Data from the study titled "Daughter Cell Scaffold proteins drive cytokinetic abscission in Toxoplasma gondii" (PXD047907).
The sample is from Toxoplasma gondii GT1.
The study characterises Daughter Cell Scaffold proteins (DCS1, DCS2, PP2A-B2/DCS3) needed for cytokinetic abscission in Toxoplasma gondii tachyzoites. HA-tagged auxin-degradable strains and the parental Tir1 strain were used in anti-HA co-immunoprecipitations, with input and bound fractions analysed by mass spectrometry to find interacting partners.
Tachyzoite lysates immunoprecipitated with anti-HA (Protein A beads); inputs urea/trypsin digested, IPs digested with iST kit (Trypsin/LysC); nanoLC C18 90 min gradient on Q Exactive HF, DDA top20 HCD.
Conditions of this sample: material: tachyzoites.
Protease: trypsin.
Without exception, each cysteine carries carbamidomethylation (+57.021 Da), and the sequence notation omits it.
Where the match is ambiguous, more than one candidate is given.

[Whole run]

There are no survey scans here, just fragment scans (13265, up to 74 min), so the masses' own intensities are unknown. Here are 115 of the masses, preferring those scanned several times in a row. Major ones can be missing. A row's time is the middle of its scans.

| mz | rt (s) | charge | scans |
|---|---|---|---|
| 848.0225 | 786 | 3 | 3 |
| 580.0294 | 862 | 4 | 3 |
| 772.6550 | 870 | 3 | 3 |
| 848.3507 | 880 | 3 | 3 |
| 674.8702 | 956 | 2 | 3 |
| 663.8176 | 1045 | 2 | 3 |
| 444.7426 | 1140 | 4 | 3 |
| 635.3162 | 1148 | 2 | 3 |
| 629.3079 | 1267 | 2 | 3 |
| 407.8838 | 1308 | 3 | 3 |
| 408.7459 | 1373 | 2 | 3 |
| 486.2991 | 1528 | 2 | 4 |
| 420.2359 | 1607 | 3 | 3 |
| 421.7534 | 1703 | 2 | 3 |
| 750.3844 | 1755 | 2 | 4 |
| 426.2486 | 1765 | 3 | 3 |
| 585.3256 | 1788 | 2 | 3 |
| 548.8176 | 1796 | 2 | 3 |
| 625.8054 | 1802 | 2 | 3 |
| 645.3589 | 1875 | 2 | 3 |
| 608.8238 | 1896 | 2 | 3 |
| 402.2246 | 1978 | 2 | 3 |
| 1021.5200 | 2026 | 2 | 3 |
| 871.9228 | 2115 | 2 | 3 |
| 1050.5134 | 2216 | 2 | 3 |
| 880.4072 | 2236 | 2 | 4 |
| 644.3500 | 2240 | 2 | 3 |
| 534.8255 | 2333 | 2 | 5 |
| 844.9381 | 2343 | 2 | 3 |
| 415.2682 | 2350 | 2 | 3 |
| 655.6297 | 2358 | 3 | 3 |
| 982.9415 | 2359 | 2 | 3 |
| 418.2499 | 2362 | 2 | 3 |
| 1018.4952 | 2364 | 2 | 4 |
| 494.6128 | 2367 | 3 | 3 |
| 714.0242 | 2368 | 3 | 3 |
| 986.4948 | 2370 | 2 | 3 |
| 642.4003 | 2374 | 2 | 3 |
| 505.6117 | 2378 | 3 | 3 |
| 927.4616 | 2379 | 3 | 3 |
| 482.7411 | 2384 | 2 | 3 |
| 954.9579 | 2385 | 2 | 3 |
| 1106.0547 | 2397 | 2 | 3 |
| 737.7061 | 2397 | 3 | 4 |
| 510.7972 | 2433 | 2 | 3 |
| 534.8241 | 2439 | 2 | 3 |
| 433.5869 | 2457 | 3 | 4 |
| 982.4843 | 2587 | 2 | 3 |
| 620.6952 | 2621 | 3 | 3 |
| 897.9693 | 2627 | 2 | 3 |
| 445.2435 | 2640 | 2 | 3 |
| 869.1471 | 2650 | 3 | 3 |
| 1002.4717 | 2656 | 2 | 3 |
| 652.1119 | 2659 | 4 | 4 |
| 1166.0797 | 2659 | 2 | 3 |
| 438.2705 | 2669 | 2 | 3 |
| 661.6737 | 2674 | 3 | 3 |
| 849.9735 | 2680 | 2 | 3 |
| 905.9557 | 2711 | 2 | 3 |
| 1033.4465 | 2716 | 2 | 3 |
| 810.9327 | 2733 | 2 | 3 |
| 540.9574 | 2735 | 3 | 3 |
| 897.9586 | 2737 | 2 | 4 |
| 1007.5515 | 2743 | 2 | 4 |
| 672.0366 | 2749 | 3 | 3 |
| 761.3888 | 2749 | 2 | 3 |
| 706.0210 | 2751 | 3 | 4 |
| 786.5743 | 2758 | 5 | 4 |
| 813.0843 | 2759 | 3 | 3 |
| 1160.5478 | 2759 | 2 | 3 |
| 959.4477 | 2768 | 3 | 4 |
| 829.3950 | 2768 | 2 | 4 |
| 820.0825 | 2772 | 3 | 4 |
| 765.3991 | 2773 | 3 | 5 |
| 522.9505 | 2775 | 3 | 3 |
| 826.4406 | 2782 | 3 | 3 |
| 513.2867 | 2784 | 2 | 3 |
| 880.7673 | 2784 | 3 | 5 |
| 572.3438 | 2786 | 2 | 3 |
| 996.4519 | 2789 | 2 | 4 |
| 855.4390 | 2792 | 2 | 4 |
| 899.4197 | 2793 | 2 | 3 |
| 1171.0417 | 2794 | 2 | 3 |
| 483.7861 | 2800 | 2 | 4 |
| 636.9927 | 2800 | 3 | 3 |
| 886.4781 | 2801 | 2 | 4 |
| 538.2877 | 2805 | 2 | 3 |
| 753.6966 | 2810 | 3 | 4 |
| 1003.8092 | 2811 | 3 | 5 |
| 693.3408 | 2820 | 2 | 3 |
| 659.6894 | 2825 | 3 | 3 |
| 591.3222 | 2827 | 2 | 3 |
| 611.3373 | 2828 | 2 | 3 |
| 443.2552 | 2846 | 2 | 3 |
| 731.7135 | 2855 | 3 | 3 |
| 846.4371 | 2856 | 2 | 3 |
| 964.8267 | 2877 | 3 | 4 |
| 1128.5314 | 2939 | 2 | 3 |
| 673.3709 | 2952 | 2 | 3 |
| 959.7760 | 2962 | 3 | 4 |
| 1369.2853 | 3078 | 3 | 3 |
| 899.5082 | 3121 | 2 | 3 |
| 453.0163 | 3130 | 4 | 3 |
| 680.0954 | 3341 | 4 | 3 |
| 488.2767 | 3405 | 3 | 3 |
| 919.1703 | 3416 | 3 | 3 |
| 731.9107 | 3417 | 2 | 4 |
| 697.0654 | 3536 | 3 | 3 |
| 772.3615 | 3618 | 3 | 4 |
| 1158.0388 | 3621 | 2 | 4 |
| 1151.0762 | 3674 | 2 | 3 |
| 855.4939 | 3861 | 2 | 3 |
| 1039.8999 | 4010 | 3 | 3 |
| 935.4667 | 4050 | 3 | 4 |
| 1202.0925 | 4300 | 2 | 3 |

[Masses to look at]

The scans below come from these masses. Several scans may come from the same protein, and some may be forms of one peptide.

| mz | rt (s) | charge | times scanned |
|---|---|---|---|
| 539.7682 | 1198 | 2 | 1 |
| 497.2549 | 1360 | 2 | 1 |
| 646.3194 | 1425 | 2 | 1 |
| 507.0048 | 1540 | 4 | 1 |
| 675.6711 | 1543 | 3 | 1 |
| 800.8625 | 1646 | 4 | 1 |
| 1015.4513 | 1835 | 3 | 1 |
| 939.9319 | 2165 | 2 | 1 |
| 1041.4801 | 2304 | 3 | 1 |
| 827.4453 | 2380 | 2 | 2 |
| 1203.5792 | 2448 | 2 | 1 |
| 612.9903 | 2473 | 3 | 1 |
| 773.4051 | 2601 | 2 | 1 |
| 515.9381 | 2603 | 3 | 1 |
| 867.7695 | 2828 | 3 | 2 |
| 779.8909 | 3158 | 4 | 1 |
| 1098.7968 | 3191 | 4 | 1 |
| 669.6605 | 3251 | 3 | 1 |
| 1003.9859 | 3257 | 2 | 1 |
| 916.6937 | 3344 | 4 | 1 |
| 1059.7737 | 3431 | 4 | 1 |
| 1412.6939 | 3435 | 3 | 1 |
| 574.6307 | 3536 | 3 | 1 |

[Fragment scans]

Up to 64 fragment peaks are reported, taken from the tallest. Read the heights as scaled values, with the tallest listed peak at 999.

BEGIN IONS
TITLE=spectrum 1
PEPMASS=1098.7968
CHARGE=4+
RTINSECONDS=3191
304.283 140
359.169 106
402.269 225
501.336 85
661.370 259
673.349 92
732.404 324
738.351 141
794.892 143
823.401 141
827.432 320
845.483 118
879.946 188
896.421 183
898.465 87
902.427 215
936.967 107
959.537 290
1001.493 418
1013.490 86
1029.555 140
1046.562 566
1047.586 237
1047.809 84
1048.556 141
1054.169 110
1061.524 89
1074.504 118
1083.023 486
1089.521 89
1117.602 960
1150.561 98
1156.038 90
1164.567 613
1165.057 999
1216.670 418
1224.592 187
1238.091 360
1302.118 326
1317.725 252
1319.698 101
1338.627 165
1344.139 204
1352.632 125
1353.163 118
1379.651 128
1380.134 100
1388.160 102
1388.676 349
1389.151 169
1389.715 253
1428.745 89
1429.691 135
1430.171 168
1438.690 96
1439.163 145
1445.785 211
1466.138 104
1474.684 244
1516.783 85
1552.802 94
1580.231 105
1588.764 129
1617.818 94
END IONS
Fragment assignments:
402.27	y4
501.34	y5
661.37	y6
732.40	y7
738.35	b13²⁺
794.89	b14²⁺
823.40	b15²⁺
827.43	b8
845.48	y8
879.95	b16²⁺
898.47	b9
936.97	b17²⁺
959.54	y9
1001.49	b18²⁺
1029.56	y10-NH3
1046.56	y10
1061.52	b10
1074.50	b19-NH3²⁺
1083.02	b19²⁺
1117.60	y11
1156.04	b20-NH3²⁺
1164.57	b20²⁺
1216.67	y12
1224.59	b11
1238.09	b21²⁺
1302.12	b22²⁺
1317.73	y13
1338.63	b12
1344.14	b23-NH3²⁺
1352.63	b23²⁺
1379.65	y38³⁺
1388.16	b24²⁺
1428.75	y14-NH3
1429.69	b25-H2O²⁺
1430.17	b25-NH3²⁺
1438.69	b25²⁺
1445.79	y14
1580.23	b28-NH3²⁺
1588.76	b14
Leading candidate: RVISANADAYYNHLGLNEYYFQTATAQTVASNLACVIAAK [very strong, 99%]

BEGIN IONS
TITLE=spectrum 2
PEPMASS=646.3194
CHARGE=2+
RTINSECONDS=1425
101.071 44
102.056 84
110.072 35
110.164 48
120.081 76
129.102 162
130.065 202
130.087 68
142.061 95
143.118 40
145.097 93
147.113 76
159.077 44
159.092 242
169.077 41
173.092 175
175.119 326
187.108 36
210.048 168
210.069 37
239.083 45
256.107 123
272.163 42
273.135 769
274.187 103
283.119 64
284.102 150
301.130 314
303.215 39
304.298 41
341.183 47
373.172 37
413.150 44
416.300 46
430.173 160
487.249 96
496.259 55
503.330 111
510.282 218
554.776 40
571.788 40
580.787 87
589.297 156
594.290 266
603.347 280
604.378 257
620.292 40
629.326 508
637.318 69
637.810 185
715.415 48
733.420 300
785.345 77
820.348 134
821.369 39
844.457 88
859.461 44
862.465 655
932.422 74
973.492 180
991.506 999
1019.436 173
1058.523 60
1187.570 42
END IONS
Fragment assignments:
102.06	imm. E
159.09	imm. W
175.12	y1
273.14	a2
283.12	b2-H2O
284.10	b2-NH3
301.13	b2
303.22	y2
413.15	b3-NH3
416.30	y3
430.17	b3
487.25	y8-H2O²⁺
496.26	y8²⁺
503.33	y4
580.79	y9-NH3²⁺
589.30	y9²⁺
604.38	y5
637.32	prec-H2O²⁺
637.81	prec-NH3²⁺
715.42	y6-H2O
733.42	y6
844.46	y7-H2O
862.47	y7
973.49	y8-H2O
991.51	y8
Leading candidate: NWEEETSLKR [very strong, 99%]

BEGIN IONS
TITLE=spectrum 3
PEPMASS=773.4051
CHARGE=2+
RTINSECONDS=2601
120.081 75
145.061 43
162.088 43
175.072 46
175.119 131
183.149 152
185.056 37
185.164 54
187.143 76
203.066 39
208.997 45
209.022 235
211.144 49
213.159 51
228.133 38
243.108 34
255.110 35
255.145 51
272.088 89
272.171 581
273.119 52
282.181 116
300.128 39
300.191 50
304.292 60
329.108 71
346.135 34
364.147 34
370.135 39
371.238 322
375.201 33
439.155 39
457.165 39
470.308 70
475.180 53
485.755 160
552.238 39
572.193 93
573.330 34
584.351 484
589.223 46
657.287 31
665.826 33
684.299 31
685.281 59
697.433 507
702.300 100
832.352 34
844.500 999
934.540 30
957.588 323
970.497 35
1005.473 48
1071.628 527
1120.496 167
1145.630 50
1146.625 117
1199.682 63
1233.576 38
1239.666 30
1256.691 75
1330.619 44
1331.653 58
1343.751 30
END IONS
Fragment assignments:
120.08	imm. F
145.06	internal-SG
175.07	a2
175.12	y1
185.06	b2-H2O
203.07	b2
228.13	internal-NL
243.11	internal-QN
255.11	internal-SGQ-H2O
255.15	y2-NH3
272.09	b3-H2O
272.17	y2
273.12	internal-SGQ
300.13	internal-GQN
329.11	b4-H2O
371.24	y3
375.20	internal-NLF
457.17	b5-H2O
470.31	y4
475.18	b5
572.19	b6-NH3
584.35	y5
589.22	b6
684.30	b7-H2O
685.28	b7-NH3
697.43	y6
702.30	b7
832.35	b8-NH3
844.50	y7
957.59	y8
1071.63	y9
1199.68	y10
1239.67	y11-NH3
1256.69	y11
1343.75	y12
Leading candidate: DSSGQNLFINVVPR [very strong, 99%]

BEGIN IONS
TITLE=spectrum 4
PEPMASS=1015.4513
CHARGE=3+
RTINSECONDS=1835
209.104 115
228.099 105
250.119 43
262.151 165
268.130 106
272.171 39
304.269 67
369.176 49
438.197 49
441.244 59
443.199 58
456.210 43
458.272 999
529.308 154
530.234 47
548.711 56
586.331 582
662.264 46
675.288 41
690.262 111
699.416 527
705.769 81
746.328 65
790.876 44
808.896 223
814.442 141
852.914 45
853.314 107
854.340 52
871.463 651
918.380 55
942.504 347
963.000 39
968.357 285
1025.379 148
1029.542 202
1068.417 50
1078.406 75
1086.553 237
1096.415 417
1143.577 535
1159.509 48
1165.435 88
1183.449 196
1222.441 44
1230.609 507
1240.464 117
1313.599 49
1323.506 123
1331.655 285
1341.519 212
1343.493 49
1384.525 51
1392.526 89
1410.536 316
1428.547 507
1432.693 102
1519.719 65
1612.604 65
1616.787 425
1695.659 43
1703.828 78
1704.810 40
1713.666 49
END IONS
Fragment assignments:
209.10	b2
262.15	y2
441.24	y4-NH3
443.20	b4
458.27	y4
529.31	y5
530.23	b5
548.71	b10²⁺
586.33	y6
662.26	b13-H2O²⁺
690.26	b6
699.42	y7
705.77	b14-H2O²⁺
808.90	y18²⁺
814.44	y8
871.46	y9
942.50	y10
968.36	b8
1025.38	b9
1029.54	y11
1068.42	a10
1078.41	b10-H2O
1086.55	y12
1096.42	b10
1143.58	y13
1165.44	b11-H2O
1183.45	b11
1230.61	y14
1240.46	b12
1323.51	b13-H2O
1331.66	y15
1341.52	b13
1410.54	b14-H2O
1428.55	b14
1432.69	y16
1519.72	y17
1616.79	y18
1695.66	b17-H2O
1703.83	y19
1713.67	b17
Leading candidate: HASFSCYDGASGTSPSTTSGGSAGDLGAPVSR [very strong, 99%]

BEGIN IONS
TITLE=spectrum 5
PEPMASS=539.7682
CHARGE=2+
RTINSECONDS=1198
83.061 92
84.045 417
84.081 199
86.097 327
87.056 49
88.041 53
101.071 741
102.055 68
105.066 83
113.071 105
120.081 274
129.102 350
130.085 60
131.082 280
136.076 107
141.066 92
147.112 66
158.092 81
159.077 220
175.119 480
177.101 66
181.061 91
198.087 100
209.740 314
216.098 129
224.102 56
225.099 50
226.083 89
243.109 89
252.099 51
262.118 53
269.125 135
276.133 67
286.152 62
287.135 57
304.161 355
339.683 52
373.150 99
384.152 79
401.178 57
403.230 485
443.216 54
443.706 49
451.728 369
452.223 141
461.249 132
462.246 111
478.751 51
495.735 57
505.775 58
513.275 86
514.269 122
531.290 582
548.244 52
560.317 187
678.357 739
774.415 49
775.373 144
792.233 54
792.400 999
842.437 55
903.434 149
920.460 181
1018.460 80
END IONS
Fragment assignments:
84.05	imm. E-H2O
87.06	imm. N
101.07	imm. Q
102.06	imm. E
120.08	imm. F
131.08	a2
141.07	b2-H2O
158.09	y1-NH3
159.08	b2
175.12	y1
198.09	internal-SQ-H2O
216.10	internal-SQ
243.11	internal-QN
262.12	internal-NF
269.13	b3-H2O
276.13	internal-FQ
286.15	y2-H2O
287.14	b3
304.16	y2
339.68	y5²⁺
384.15	b4-NH3
401.18	b4
403.23	y3
451.73	y7-H2O²⁺
452.22	y7-NH3²⁺
495.74	y8-NH3²⁺
513.28	y4-H2O
531.29	y4
548.24	b5
678.36	y5
775.37	b7
792.40	y6
903.43	y7-NH3
920.46	y7
Leading candidate: ASQNFQVER [very strong, 99%]

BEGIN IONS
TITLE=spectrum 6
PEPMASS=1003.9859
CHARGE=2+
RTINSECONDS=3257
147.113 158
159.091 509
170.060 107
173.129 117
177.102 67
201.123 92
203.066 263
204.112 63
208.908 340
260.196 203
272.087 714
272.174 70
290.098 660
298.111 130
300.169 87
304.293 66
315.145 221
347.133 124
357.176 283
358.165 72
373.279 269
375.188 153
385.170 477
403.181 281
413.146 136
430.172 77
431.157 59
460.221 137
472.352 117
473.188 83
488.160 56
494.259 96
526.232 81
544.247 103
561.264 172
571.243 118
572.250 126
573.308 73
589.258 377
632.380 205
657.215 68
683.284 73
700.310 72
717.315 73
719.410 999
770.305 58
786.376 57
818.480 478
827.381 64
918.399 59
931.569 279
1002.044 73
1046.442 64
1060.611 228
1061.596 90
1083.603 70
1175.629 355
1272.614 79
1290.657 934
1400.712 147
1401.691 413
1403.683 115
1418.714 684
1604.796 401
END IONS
Fragment assignments:
147.11	y1
159.09	imm. W
173.13	internal-SL-CO
201.12	internal-SL
203.07	b2
260.20	y2
272.09	b3-H2O
272.17	internal-LW-CO
290.10	b3
300.17	internal-LW
315.15	internal-WQ
373.28	y3
375.19	a4
385.17	b4-H2O
403.18	b4
430.17	internal-WQD
460.22	internal-LVSC
472.35	y4
473.19	internal-DDEL
488.16	internal-QDDE
561.26	a5
589.26	b5
632.38	y5
717.32	b6
719.41	y6
818.48	y7
931.57	y8
1060.61	y9
1175.63	y10
1290.66	y11
1400.71	y12-H2O
1401.69	y12-NH3
1418.71	y12
1604.80	y13
Leading candidate: SDSLWQDDELVSCVLLK [very strong, 99%]

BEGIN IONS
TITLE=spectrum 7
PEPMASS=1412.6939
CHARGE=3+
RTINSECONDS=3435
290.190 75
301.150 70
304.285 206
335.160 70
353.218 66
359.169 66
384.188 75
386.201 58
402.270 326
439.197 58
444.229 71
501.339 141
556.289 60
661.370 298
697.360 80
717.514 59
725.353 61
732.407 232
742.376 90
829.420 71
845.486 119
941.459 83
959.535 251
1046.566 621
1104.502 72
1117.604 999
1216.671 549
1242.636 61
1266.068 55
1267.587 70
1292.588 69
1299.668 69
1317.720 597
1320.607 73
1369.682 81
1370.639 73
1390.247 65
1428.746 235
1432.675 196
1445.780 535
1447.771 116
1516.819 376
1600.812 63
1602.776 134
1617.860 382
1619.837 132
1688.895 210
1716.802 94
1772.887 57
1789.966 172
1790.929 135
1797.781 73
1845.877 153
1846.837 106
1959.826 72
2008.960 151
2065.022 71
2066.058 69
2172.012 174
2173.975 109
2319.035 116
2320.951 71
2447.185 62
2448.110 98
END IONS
Relative to scan 1, the neutral mass is about 156.10 Da lighter. Shared peaks include that scan's y7, y8, y9, y10, y11, y12, y13 and y14. Shifted by that mass: that scan's b9 to 742.38 (b8 here), b14 to 1432.68 (b13 here).
Fragment assignments:
301.15	internal-QTA
353.22	b4-H2O
386.20	internal-ISAN
402.27	y4
439.20	internal-YFQ
444.23	internal-LACV
501.34	y5
661.37	y6
725.35	b8-NH3
732.41	y7
742.38	b8
845.49	y8
959.54	y9
1046.57	y10
1117.60	y11
1216.67	y12
1266.07	b22-NH3²⁺
1317.72	y13
1428.75	y14-NH3
1432.68	b13
1445.78	y14
1516.82	y15
1602.78	b15
1617.86	y16
1688.90	y17
1789.97	y18
1845.88	b17
2008.96	b18
2172.01	b19
Leading candidate: VISANADAYYNHLGLNEYYFQTATAQTVASNLACVIAAK [very strong, 99%]

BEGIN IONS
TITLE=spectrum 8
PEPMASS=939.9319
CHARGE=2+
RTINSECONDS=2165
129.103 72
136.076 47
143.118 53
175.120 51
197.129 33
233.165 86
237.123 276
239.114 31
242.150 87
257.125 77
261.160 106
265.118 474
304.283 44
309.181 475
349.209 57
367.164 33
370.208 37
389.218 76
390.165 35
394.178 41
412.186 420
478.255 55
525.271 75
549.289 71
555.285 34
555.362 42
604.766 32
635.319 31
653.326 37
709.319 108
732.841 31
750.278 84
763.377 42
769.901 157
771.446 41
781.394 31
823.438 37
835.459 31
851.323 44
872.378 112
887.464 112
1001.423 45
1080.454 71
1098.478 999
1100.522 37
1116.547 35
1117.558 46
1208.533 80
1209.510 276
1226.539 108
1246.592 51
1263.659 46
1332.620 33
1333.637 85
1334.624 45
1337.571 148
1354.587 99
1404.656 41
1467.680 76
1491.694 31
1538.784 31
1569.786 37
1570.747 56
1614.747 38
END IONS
Fragment assignments:
129.10	y1-H2O
136.08	imm. Y
233.17	internal-FL-CO
237.12	a2
242.15	internal-LQ
257.13	internal-QQ
261.16	internal-FL
265.12	b2
349.21	y3
370.21	internal-LQQ
389.22	internal-FLQ
390.17	internal-PEY
394.18	b3-H2O
412.19	b3
478.26	y4
525.27	b4
549.29	y5
604.77	y10-H2O²⁺
635.32	b5-H2O
653.33	b5
709.32	y6
750.28	internal-PEYCAE
763.38	b6-H2O
781.39	b6
872.38	y7
1001.42	y8
1080.45	y9-H2O
1098.48	y9
1208.53	y10-H2O
1209.51	y10-NH3
1226.54	y10
1337.57	y11-NH3
1354.59	y11
1467.68	y12
1614.75	y13
Leading candidate: TYFLQQPEYCAETTK [very strong, 99%]

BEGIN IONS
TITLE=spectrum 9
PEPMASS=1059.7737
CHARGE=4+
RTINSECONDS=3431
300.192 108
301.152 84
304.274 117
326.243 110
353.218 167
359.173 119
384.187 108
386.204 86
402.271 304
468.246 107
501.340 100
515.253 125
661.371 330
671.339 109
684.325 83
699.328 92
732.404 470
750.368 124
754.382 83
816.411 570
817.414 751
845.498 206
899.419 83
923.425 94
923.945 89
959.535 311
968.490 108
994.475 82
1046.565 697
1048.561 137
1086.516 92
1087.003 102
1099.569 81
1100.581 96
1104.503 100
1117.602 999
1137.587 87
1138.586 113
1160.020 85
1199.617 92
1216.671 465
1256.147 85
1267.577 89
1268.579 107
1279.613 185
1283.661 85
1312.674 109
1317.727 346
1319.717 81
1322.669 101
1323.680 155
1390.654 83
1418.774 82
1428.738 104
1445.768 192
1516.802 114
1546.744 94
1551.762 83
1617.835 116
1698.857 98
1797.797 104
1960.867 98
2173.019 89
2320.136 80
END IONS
Same neutral mass as scan 7, at another charge and at about the same time. Recurring here: that scan's y9, y10, y11, y12, y13, y14, y15 and y16.
Fragment assignments:
300.19	b3
301.15	internal-QTA
353.22	b4-H2O
386.20	internal-ISAN
402.27	y4
468.25	b5-NH3
501.34	y5
661.37	y6
671.34	b7
732.40	y7
845.50	y8
923.43	b17²⁺
959.54	y9
1046.57	y10
1086.52	b19²⁺
1100.58	y11-NH3
1117.60	y11
1160.02	b20²⁺
1216.67	y12
1317.73	y13
1428.74	y14-NH3
1445.77	y14
1516.80	y15
1617.84	y16
1698.86	b16-H2O
Leading candidate: VISANADAYYNHLGLNEYYFQTATAQTVASNLACVIAAK [strong, 90%]

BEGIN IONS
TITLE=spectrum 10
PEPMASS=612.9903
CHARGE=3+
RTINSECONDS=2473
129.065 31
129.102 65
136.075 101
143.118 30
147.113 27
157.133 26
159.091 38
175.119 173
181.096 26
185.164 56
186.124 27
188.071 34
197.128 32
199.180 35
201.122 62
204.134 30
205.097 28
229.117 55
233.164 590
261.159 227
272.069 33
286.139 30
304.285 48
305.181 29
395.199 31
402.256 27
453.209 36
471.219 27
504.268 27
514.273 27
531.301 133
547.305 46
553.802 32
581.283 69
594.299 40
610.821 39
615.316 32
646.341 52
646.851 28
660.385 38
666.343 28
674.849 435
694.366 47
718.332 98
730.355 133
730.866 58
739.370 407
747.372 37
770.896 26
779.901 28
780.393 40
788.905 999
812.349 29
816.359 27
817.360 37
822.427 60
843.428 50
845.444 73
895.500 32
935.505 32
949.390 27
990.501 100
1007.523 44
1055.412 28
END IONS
Fragment assignments:
129.07	internal-GA
175.12	y1
201.12	internal-VE-CO
229.12	internal-VE
233.16	a2
261.16	b2
286.14	internal-VEG
402.26	y3
504.27	y8²⁺
514.27	y4-NH3
531.30	y4
553.80	y9²⁺
610.82	y10²⁺
646.34	y11²⁺
666.34	y12-NH3²⁺
674.85	y12²⁺
739.37	y13²⁺
747.37	y6
779.90	y14-H2O²⁺
780.39	y14-NH3²⁺
788.91	y14²⁺
843.43	y7-NH3
845.44	y15²⁺
990.50	y8-NH3
1007.52	y8
Leading candidate: FIVEGANVFITDEARR [very strong, 99%]

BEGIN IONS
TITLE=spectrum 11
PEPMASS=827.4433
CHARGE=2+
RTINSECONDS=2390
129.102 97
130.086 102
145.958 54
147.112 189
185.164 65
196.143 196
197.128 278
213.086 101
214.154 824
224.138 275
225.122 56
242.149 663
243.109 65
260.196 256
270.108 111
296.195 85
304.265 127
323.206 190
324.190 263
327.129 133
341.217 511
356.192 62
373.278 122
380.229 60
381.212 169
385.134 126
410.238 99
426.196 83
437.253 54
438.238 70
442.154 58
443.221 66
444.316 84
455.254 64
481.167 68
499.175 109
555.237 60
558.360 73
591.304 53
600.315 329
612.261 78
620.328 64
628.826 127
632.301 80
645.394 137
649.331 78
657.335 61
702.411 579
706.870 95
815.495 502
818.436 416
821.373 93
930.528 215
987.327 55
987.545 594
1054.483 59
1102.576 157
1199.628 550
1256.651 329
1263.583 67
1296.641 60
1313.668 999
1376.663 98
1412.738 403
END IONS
Fragment assignments:
129.10	y1-H2O
130.09	y1-NH3
147.11	y1
213.09	internal-PD
214.15	a2
224.14	b2-H2O
225.12	b2-NH3
242.15	b2
260.20	y2
270.11	internal-GPD
323.21	b3-H2O
324.19	b3-NH3
327.13	internal-GGPD
341.22	b3
373.28	y3
380.23	b4-H2O
381.21	b4-NH3
385.13	internal-PDGD
437.25	b5-H2O
438.24	b5-NH3
444.32	y4
455.25	b5
555.24	internal-PDGDLG
558.36	y5
591.30	y12-H2O²⁺
600.32	y12²⁺
628.83	y13²⁺
645.39	y6
649.33	b7-H2O
657.34	y14²⁺
702.41	y7
706.87	y15²⁺
815.50	y8
818.44	prec-H2O²⁺
821.37	b9-H2O
930.53	y9
987.55	y10
1102.58	y11
1199.63	y12
1256.65	y13
1263.58	b14-H2O
1296.64	y14-NH3
1313.67	y14
1376.66	b15-H2O
1412.74	y15
Leading candidate: QLVGGPDGDLGSNALLK [very strong, 99%]

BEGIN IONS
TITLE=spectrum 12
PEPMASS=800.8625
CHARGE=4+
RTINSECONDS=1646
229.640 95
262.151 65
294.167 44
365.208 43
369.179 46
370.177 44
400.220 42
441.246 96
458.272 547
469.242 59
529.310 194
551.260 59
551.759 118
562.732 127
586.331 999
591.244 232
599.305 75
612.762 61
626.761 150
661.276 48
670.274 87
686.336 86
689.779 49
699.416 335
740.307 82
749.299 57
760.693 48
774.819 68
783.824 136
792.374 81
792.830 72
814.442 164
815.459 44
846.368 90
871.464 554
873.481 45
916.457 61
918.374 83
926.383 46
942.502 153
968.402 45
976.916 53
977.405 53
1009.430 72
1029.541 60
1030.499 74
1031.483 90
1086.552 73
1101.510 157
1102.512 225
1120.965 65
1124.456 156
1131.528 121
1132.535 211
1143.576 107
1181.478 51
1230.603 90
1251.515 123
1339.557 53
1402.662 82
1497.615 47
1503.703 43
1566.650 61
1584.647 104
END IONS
Compared with scan 4, the neutral mass is about 156.09 Da heavier. Shared peaks include that scan's y7, y8, y9, y10, y11, y12, y13 and y14. Shifted by that mass, divided by the ion's charge: scan 4's b5 to 686.34 (b6 here), b6 to 846.37 (b7 here), b8 to 1124.46 (b9 here), b9 to 1181.48 (b10 here), b10²⁺ to 626.76 (b11²⁺ here).
Fragment assignments:
229.64	y4²⁺
262.15	y2
294.17	b2
365.21	b3
441.25	y4-NH3
458.27	y4
529.31	y5
562.73	b9²⁺
586.33	y6
591.24	b10²⁺
599.31	b5
626.76	b11²⁺
661.28	b12-H2O²⁺
670.27	b12²⁺
686.34	b6
689.78	b13-H2O²⁺
699.42	y7
740.31	b14-H2O²⁺
783.82	b15-H2O²⁺
792.83	b15²⁺
814.44	y8
846.37	b7
871.46	y9
926.38	b18-H2O²⁺
942.50	y10
976.92	b19-H2O²⁺
977.41	b19-NH3²⁺
1009.43	b8
1029.54	y11
1086.55	y12
1120.97	b23-H2O²⁺
1124.46	b9
1143.58	y13
1181.48	b10
1230.60	y14
1251.52	b26²⁺
1339.56	b12
1497.62	b14
1566.65	b15-H2O
1584.65	b15
Leading candidate: RHASFSCYDGASGTSPSTTSGGSAGDLGAPVSR [very strong, 99%]

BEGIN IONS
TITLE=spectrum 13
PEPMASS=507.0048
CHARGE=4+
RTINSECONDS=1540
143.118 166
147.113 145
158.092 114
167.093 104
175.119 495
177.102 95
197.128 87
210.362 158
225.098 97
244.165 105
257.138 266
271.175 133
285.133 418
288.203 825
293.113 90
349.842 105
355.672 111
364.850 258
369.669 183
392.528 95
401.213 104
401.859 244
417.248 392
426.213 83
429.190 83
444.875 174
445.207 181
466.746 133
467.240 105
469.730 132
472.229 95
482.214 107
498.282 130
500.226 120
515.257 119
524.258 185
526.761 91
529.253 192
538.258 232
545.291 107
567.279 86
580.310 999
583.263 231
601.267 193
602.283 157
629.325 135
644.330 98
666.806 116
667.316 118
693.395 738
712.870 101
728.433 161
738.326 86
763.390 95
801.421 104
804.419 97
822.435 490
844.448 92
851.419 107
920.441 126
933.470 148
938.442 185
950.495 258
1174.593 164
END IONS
Fragment assignments:
158.09	y1-NH3
175.12	y1
225.10	internal-SH
257.14	a2
271.18	y2-NH3
285.13	b2
288.20	y2
293.11	internal-YE
369.67	b7²⁺
401.86	b11³⁺
417.25	y3
426.21	b8²⁺
429.19	b4
444.88	b12³⁺
445.21	b12³⁺ iso1
466.75	y7-H2O²⁺
467.24	y7-NH3²⁺
469.73	b9²⁺
472.23	a5
482.21	b5-H2O
500.23	b5
529.25	b10-H2O²⁺
538.26	b10²⁺
580.31	y4
583.26	b6-H2O
601.27	b6
602.28	b11²⁺
644.33	y10²⁺
666.81	b12²⁺
693.40	y5
712.87	y11²⁺
738.33	b7
763.39	y12²⁺
804.42	y6-H2O
822.44	y6
851.42	b8
920.44	b9-H2O
933.47	y7-NH3
938.44	b9
950.50	y7
1174.59	y9
Leading candidate: HFGSATHLSHQELYELR [very strong, 99%]

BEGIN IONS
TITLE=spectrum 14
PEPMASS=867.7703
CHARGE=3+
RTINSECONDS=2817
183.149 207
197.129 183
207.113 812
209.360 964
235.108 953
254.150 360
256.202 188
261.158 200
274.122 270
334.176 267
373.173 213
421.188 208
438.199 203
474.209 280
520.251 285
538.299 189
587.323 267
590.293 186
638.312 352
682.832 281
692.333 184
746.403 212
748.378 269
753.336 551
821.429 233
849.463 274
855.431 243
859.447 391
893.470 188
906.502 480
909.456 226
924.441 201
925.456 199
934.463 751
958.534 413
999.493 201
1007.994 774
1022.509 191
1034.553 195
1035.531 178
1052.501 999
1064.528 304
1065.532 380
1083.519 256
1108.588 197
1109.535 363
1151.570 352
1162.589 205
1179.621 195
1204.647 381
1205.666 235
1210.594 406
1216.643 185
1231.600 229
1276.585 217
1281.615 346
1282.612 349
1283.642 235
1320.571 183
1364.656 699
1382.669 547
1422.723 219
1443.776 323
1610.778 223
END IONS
Fragment assignments:
373.17	b4
520.25	internal-SEFR
590.29	y5
682.83	y12-H2O²⁺
746.40	y6
748.38	y13²⁺
855.43	y15²⁺
893.47	y7
925.46	y17-H2O²⁺
934.46	y17²⁺
999.49	y18-NH3²⁺
1007.99	y18²⁺
1022.51	y8
1064.53	y19²⁺
1109.54	y9
1210.59	y10
1281.62	y11
1282.61	y11 iso1
1364.66	y12-H2O
1382.67	y12
1610.78	y14
Leading candidate: LGDSTLFGTVDLTATSEFRPMSQK [very strong, 99%]

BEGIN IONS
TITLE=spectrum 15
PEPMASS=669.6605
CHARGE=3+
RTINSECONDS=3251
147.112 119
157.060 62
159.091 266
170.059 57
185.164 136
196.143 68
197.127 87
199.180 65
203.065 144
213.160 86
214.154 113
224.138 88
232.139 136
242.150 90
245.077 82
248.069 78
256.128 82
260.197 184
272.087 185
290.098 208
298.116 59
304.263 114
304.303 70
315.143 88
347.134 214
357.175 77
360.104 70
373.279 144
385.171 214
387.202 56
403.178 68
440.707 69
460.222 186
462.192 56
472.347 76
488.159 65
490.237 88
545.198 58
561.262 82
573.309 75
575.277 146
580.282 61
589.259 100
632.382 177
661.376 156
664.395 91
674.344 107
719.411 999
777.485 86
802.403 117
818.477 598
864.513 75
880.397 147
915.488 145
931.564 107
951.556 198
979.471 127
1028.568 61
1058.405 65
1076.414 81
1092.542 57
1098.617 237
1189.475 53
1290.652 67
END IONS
The same neutral mass as scan 6, in a different charge state and at about the same time. Recurring here: scan 6's y2, y3, y4, y5, y6, y7, y8 and y11.
Fragment assignments:
147.11	y1
159.09	imm. W
185.16	internal-LV-CO
203.07	b2
213.16	internal-LV
245.08	internal-DE
248.07	internal-SC
260.20	y2
272.09	b3-H2O
290.10	b3
315.14	internal-WQ
360.10	internal-DDE
373.28	y3
385.17	b4-H2O
387.20	internal-SLW
403.18	b4
460.22	internal-LVSC
472.35	y4
488.16	internal-QDDE
545.20	internal-WQDD
561.26	a5
589.26	b5
632.38	y5
719.41	y6
818.48	y7
931.56	y8
1058.41	b9-H2O
1076.41	b9
1290.65	y11
Leading candidate: SDSLWQDDELVSCVLLK [very strong, 99%]

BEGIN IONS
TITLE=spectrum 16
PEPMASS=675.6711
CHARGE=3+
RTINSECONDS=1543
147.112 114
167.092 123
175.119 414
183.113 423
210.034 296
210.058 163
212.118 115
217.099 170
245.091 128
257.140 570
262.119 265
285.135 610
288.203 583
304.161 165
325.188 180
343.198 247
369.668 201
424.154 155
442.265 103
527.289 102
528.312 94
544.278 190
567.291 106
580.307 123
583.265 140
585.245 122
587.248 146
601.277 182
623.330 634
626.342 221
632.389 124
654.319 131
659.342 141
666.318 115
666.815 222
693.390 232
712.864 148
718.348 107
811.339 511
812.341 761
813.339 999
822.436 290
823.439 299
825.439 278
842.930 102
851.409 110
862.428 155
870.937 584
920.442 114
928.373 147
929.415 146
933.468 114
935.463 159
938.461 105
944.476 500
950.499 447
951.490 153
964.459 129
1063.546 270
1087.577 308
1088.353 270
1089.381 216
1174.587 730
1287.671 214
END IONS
The same neutral mass as scan 13, in a different charge state and at about the same time. Shared peaks include scan 13's y1, y2, y4, y5, y6, y7, y9 and y11²⁺.
Fragment assignments:
175.12	y1
257.14	a2
285.14	b2
288.20	y2
369.67	b7²⁺
544.28	y8²⁺
580.31	y4
583.27	b6-H2O
601.28	b6
666.82	b12²⁺
693.39	y5
712.86	y11²⁺
822.44	y6
823.44	y6 iso1
851.41	b8
862.43	y15-NH3²⁺
870.94	y15²⁺
920.44	b9-H2O
933.47	y7-NH3
935.46	y16-H2O²⁺
938.46	b9
944.48	y16²⁺
950.50	y7
1174.59	y9
1287.67	y10
Leading candidate: HFGSATHLSHQELYELR [very strong, 99%]

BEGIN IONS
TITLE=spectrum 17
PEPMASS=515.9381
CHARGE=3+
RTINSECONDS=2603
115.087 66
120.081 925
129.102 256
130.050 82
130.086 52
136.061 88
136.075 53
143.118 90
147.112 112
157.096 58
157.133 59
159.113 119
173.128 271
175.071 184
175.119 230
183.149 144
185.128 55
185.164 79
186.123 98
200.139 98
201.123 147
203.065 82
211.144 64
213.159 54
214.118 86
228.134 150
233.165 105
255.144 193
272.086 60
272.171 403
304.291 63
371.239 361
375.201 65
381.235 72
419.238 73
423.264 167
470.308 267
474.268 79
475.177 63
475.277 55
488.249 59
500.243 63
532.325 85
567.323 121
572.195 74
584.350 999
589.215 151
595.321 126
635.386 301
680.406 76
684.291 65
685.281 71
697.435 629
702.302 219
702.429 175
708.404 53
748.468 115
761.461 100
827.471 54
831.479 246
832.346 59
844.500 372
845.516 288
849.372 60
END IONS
The same neutral mass as scan 3, in a different charge state and at about the same time. Recurring here: scan 3's b7, y1, y2, y3, y4, y5, y6 and y7.
Fragment assignments:
120.08	imm. F
175.07	a2
175.12	y1
186.12	y3²⁺
200.14	internal-NL-CO
203.07	b2
214.12	internal-NV
228.13	internal-NL
255.14	y2-NH3
272.09	b3-H2O
272.17	y2
371.24	y3
375.20	internal-NLF
470.31	y4
474.27	internal-FINV
475.18	b5
567.32	y5-NH3
572.20	b6-NH3
584.35	y5
589.22	b6
680.41	y6-NH3
684.29	b7-H2O
685.28	b7-NH3
697.44	y6
702.30	b7
827.47	y7-NH3
832.35	b8-NH3
844.50	y7
849.37	b8
Leading candidate: DSSGQNLFINVVPR [very strong, 99%]

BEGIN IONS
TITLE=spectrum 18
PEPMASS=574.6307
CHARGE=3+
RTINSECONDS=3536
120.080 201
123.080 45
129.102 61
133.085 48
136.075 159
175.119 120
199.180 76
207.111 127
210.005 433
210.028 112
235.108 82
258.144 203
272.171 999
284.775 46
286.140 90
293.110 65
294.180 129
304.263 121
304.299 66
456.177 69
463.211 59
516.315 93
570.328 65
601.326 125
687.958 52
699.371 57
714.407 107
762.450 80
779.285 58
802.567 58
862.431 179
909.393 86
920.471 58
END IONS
Fragment assignments:
136.08	imm. Y
175.12	y1
207.11	a2
235.11	b2
272.17	y2
463.21	b4
601.33	y5
714.41	y6
909.39	b8
Leading candidate: AYIDSMLDVLLTDPR [very strong, 99%]

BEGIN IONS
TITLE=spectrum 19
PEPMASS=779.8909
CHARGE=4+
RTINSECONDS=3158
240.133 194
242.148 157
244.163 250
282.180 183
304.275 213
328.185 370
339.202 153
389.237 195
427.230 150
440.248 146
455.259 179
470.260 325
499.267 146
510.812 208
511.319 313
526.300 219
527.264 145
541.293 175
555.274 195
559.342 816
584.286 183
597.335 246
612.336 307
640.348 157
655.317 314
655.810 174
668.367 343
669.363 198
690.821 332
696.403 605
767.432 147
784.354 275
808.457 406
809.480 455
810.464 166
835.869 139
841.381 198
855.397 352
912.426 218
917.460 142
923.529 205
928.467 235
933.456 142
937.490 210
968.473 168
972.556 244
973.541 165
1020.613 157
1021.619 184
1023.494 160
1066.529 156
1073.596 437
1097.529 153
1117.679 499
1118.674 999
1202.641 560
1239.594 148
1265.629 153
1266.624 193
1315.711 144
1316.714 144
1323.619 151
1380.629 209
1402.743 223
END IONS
Fragment assignments:
282.18	b3
389.24	y3
499.27	a6
527.26	b6
559.34	y5
640.35	b7
655.81	b13²⁺
696.40	y6
809.48	y7
972.56	y8
1073.60	y9
1202.64	y10
1315.71	y11
1316.71	y11 iso1
1402.74	y12
Leading candidate: LPAMGGIPHDTYGMTTASIETYIHGILEK [strong, 90%]

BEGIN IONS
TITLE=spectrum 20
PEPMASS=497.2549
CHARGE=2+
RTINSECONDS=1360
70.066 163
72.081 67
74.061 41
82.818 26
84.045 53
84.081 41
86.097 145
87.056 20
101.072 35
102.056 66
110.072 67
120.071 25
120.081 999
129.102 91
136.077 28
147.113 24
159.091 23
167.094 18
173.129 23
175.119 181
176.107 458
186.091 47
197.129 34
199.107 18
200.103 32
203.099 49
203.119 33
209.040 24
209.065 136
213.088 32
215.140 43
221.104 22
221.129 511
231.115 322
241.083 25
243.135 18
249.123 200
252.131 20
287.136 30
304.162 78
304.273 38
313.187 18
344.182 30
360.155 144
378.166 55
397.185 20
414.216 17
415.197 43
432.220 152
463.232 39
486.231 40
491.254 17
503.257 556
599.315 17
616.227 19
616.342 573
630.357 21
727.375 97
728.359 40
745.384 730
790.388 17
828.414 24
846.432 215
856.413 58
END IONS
Fragment assignments:
74.06	imm. T
84.05	imm. E-H2O
86.10	imm. L/I
101.07	imm. Q
102.06	imm. E
120.08	imm. F
175.12	y1
200.10	internal-AQ
215.14	internal-EL-CO
221.13	a2
231.12	b2-H2O
243.14	internal-EL
249.12	b2
252.13	y4²⁺
287.14	y2-NH3
304.16	y2
313.19	internal-LAQ
344.18	internal-TEL
360.16	b3-H2O
378.17	b3
415.20	y3-NH3
432.22	y3
486.23	y4-NH3
491.25	b4
503.26	y4
599.32	y5-NH3
616.34	y5
727.38	y6-H2O
728.36	y6-NH3
745.38	y6
828.41	y7-H2O
846.43	y7
Leading candidate: FTELAQER [very strong, 99%]

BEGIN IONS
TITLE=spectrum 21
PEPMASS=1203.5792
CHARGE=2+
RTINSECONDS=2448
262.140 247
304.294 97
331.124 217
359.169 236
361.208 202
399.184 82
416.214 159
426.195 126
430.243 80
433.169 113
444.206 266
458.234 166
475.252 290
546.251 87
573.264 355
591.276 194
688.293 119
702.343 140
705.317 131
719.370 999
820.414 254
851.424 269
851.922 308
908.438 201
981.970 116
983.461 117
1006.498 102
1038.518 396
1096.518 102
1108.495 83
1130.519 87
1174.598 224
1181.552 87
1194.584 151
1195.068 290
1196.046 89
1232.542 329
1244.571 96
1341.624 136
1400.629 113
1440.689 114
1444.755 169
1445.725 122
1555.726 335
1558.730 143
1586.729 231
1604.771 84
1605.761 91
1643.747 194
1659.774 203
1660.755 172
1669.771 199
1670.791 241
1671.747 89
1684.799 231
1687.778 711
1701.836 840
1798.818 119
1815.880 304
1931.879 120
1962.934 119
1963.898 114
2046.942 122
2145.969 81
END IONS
Fragment assignments:
262.14	y2
331.12	b4
359.17	internal-FNP
361.21	y3
416.21	a5
426.20	b5-H2O
444.21	b5
458.23	internal-PFNV
475.25	y4
573.26	b6-H2O
591.28	b6
688.29	b7-NH3
702.34	y6-NH3
705.32	b7
719.37	y6
820.41	y7
851.42	y16²⁺
851.92	y16²⁺ iso1
908.44	y17²⁺
981.97	y18²⁺
1038.52	y19²⁺
1130.52	b22²⁺
1174.60	y11
1194.58	prec-H2O²⁺
1195.07	prec-NH3²⁺
1232.54	b12
1400.63	b14
1444.76	y14
1558.73	a16
1586.73	b16
1604.77	y15
1659.77	a17
1669.77	b17-H2O
1684.80	y16-NH3
1687.78	b17
1701.84	y16
1815.88	y17
1931.88	b19
1962.93	y18
Leading candidate: GSADLFNPCGGRPASVTPFNVDK [very strong, 99%]

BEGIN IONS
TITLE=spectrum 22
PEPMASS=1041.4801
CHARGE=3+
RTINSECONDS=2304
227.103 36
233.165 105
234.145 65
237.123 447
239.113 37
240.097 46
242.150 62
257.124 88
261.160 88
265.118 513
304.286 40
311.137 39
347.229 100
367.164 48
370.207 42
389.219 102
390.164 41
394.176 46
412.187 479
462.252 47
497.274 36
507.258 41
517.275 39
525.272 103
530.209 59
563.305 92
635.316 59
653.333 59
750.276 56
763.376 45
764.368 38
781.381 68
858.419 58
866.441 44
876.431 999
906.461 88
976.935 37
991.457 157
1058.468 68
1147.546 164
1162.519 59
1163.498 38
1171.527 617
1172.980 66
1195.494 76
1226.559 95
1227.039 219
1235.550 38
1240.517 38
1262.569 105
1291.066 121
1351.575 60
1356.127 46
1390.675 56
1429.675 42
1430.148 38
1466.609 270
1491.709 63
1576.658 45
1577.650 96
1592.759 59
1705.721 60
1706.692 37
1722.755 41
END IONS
Relative to scan 8, this peptide measures about 1243.57 Da heavier. Recurring here: scan 8's b2, b3, b4, b5 and b6. Moved by the same mass: that scan's y3 to 1592.76 (y15 here).
Fragment assignments:
227.10	internal-PE
233.17	internal-FL-CO
234.15	y2
237.12	a2
242.15	internal-LQ
257.12	internal-QQ
261.16	internal-FL
265.12	b2
311.14	internal-YF
347.23	y3
370.21	internal-LQQ
389.22	internal-FLQ
390.16	internal-PEY
394.18	b3-H2O
412.19	b3
462.25	y4
497.27	a4
507.26	b4-H2O
517.28	internal-FLQQ
525.27	b4
530.21	internal-PSETD
563.31	y5
635.32	b5-H2O
653.33	b5
750.28	internal-PEYCAE
763.38	b6-H2O
764.37	b6-NH3
781.38	b6
858.42	y8-H2O
876.43	y8
976.94	y18²⁺
991.46	y9
1058.47	y19²⁺
1147.55	y11
1162.52	y21-H2O²⁺
1163.50	b20-H2O²⁺
1171.53	y21²⁺
1226.56	y22-H2O²⁺
1227.04	y22-NH3²⁺
1235.55	y22²⁺
1262.57	y12
1291.07	y23-NH3²⁺
1356.13	y24²⁺
1390.68	y13
1429.68	y25²⁺
1491.71	y14
1592.76	y15
Leading candidate: TYFLQQPEYCAETTKDGVDPSETDLSK [very strong, 99%]

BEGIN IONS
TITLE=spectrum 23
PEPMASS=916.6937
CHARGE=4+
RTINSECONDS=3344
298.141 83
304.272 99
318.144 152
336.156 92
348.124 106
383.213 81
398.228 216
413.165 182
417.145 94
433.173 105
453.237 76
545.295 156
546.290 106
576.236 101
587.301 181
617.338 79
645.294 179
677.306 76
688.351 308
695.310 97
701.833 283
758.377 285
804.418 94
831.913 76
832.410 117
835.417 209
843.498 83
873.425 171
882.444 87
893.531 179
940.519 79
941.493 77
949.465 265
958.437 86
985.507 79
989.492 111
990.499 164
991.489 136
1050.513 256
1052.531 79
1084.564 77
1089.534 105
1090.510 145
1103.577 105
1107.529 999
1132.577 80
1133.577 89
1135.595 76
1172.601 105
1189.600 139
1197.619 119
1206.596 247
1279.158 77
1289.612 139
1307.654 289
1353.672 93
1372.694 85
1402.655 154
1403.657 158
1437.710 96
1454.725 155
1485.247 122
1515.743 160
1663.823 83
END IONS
Fragment assignments:
298.14	internal-PEA
318.14	internal-TSF-H2O
336.16	internal-TSF
348.12	b3
383.21	y3
413.17	internal-PEAD
417.15	b4-H2O
587.30	y5
677.31	b6-H2O
688.35	y6
695.31	b6
835.42	y7
949.47	y8
990.50	y26³⁺
1050.51	y9
1084.56	y19²⁺
1089.53	y10-H2O
1090.51	y10-NH3
1107.53	y10
1197.62	y21²⁺
1206.60	y11
1279.16	y22²⁺
1307.65	y12
1437.71	y13-NH3
1454.73	y13
1485.25	y26²⁺
Leading candidate: MDTSFLPEADYPERPYAILFTVGTNFTGFHAR [strong, 90%]

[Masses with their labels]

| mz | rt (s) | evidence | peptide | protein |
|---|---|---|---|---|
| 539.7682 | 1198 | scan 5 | ASQNFQVER | Glutamate/leucine/phenylalanine/valine dehydrogenase family protein (S7W941) |
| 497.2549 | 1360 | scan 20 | FTELAQER | Glutamate/leucine/phenylalanine/valine dehydrogenase family protein (S7W941) |
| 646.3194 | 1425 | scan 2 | NWEEETSLKR | Glutamate/leucine/phenylalanine/valine dehydrogenase family protein (S7W941) |
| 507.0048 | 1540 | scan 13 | HFGSATHLSHQELYELR | Glutamate/leucine/phenylalanine/valine dehydrogenase family protein (S7W941) |
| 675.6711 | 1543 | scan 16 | HFGSATHLSHQELYELR | Glutamate/leucine/phenylalanine/valine dehydrogenase family protein (S7W941) |
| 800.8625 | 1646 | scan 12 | RHASFSCYDGASGTSPSTTSGGSAGDLGAPVSR | Glutamate/leucine/phenylalanine/valine dehydrogenase family protein (S7W941) |
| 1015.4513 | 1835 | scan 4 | HASFSCYDGASGTSPSTTSGGSAGDLGAPVSR | Glutamate/leucine/phenylalanine/valine dehydrogenase family protein (S7W941) |
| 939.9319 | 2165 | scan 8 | TYFLQQPEYCAETTK | Glutamate/leucine/phenylalanine/valine dehydrogenase family protein (S7W941) |
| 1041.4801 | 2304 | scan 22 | TYFLQQPEYCAETTKDGVDPSETDLSK | Glutamate/leucine/phenylalanine/valine dehydrogenase family protein (S7W941) |
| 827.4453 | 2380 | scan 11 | QLVGGPDGDLGSNALLK | Glutamate/leucine/phenylalanine/valine dehydrogenase family protein (S7W941) |
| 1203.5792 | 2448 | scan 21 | GSADLFNPCGGRPASVTPFNVDK | Glutamate/leucine/phenylalanine/valine dehydrogenase family protein (S7W941) |
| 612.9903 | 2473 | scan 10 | FIVEGANVFITDEARR | Glutamate/leucine/phenylalanine/valine dehydrogenase family protein (S7W941) |
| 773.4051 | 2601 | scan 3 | DSSGQNLFINVVPR | Glutamate/leucine/phenylalanine/valine dehydrogenase family protein (S7W941) |
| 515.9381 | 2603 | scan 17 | DSSGQNLFINVVPR | Glutamate/leucine/phenylalanine/valine dehydrogenase family protein (S7W941) |
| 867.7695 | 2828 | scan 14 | LGDSTLFGTVDLTATSEFRPMSQK | Glutamate/leucine/phenylalanine/valine dehydrogenase family protein (S7W941) |
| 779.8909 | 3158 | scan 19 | LPAMGGIPHDTYGMTTASIETYIHGILEK | Glutamate/leucine/phenylalanine/valine dehydrogenase family protein (S7W941) |
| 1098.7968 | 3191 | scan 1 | RVISANADAYYNHLGLNEYYFQTATAQTVASNLACVIAAK | Glutamate/leucine/phenylalanine/valine dehydrogenase family protein (S7W941) |
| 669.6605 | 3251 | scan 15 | SDSLWQDDELVSCVLLK | Glutamate/leucine/phenylalanine/valine dehydrogenase family protein (S7W941) |
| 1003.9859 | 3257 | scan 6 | SDSLWQDDELVSCVLLK | Glutamate/leucine/phenylalanine/valine dehydrogenase family protein (S7W941) |
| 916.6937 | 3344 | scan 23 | MDTSFLPEADYPERPYAILFTVGTNFTGFHAR | Glutamate/leucine/phenylalanine/valine dehydrogenase family protein (S7W941) |
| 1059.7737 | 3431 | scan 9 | VISANADAYYNHLGLNEYYFQTATAQTVASNLACVIAAK | Glutamate/leucine/phenylalanine/valine dehydrogenase family protein (S7W941) |
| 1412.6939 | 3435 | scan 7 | VISANADAYYNHLGLNEYYFQTATAQTVASNLACVIAAK | Glutamate/leucine/phenylalanine/valine dehydrogenase family protein (S7W941) |
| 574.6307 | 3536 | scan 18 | AYIDSMLDVLLTDPR | Glutamate/leucine/phenylalanine/valine dehydrogenase family protein (S7W941) |

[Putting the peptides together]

- Scans 1, 2, 3, 4, 5, 6, 7, 8, 9, 10, 11, 12, 13, 14, 15, 16, 17, 18, 19, 20, 21, 22 and 23: 19 peptides of Glutamate/leucine/phenylalanine/valine dehydrogenase family protein (TGGT1_249390, S7W941). These scans cover residues 123-155, 166-189, 210-249, 284-292, 332-358, 387-400, 491-498, 535-551, 600-609, 650-681, 756-770, 818-846, 857-873, 960-982, 994-1009 and 1117-1133 of its 1206 residues.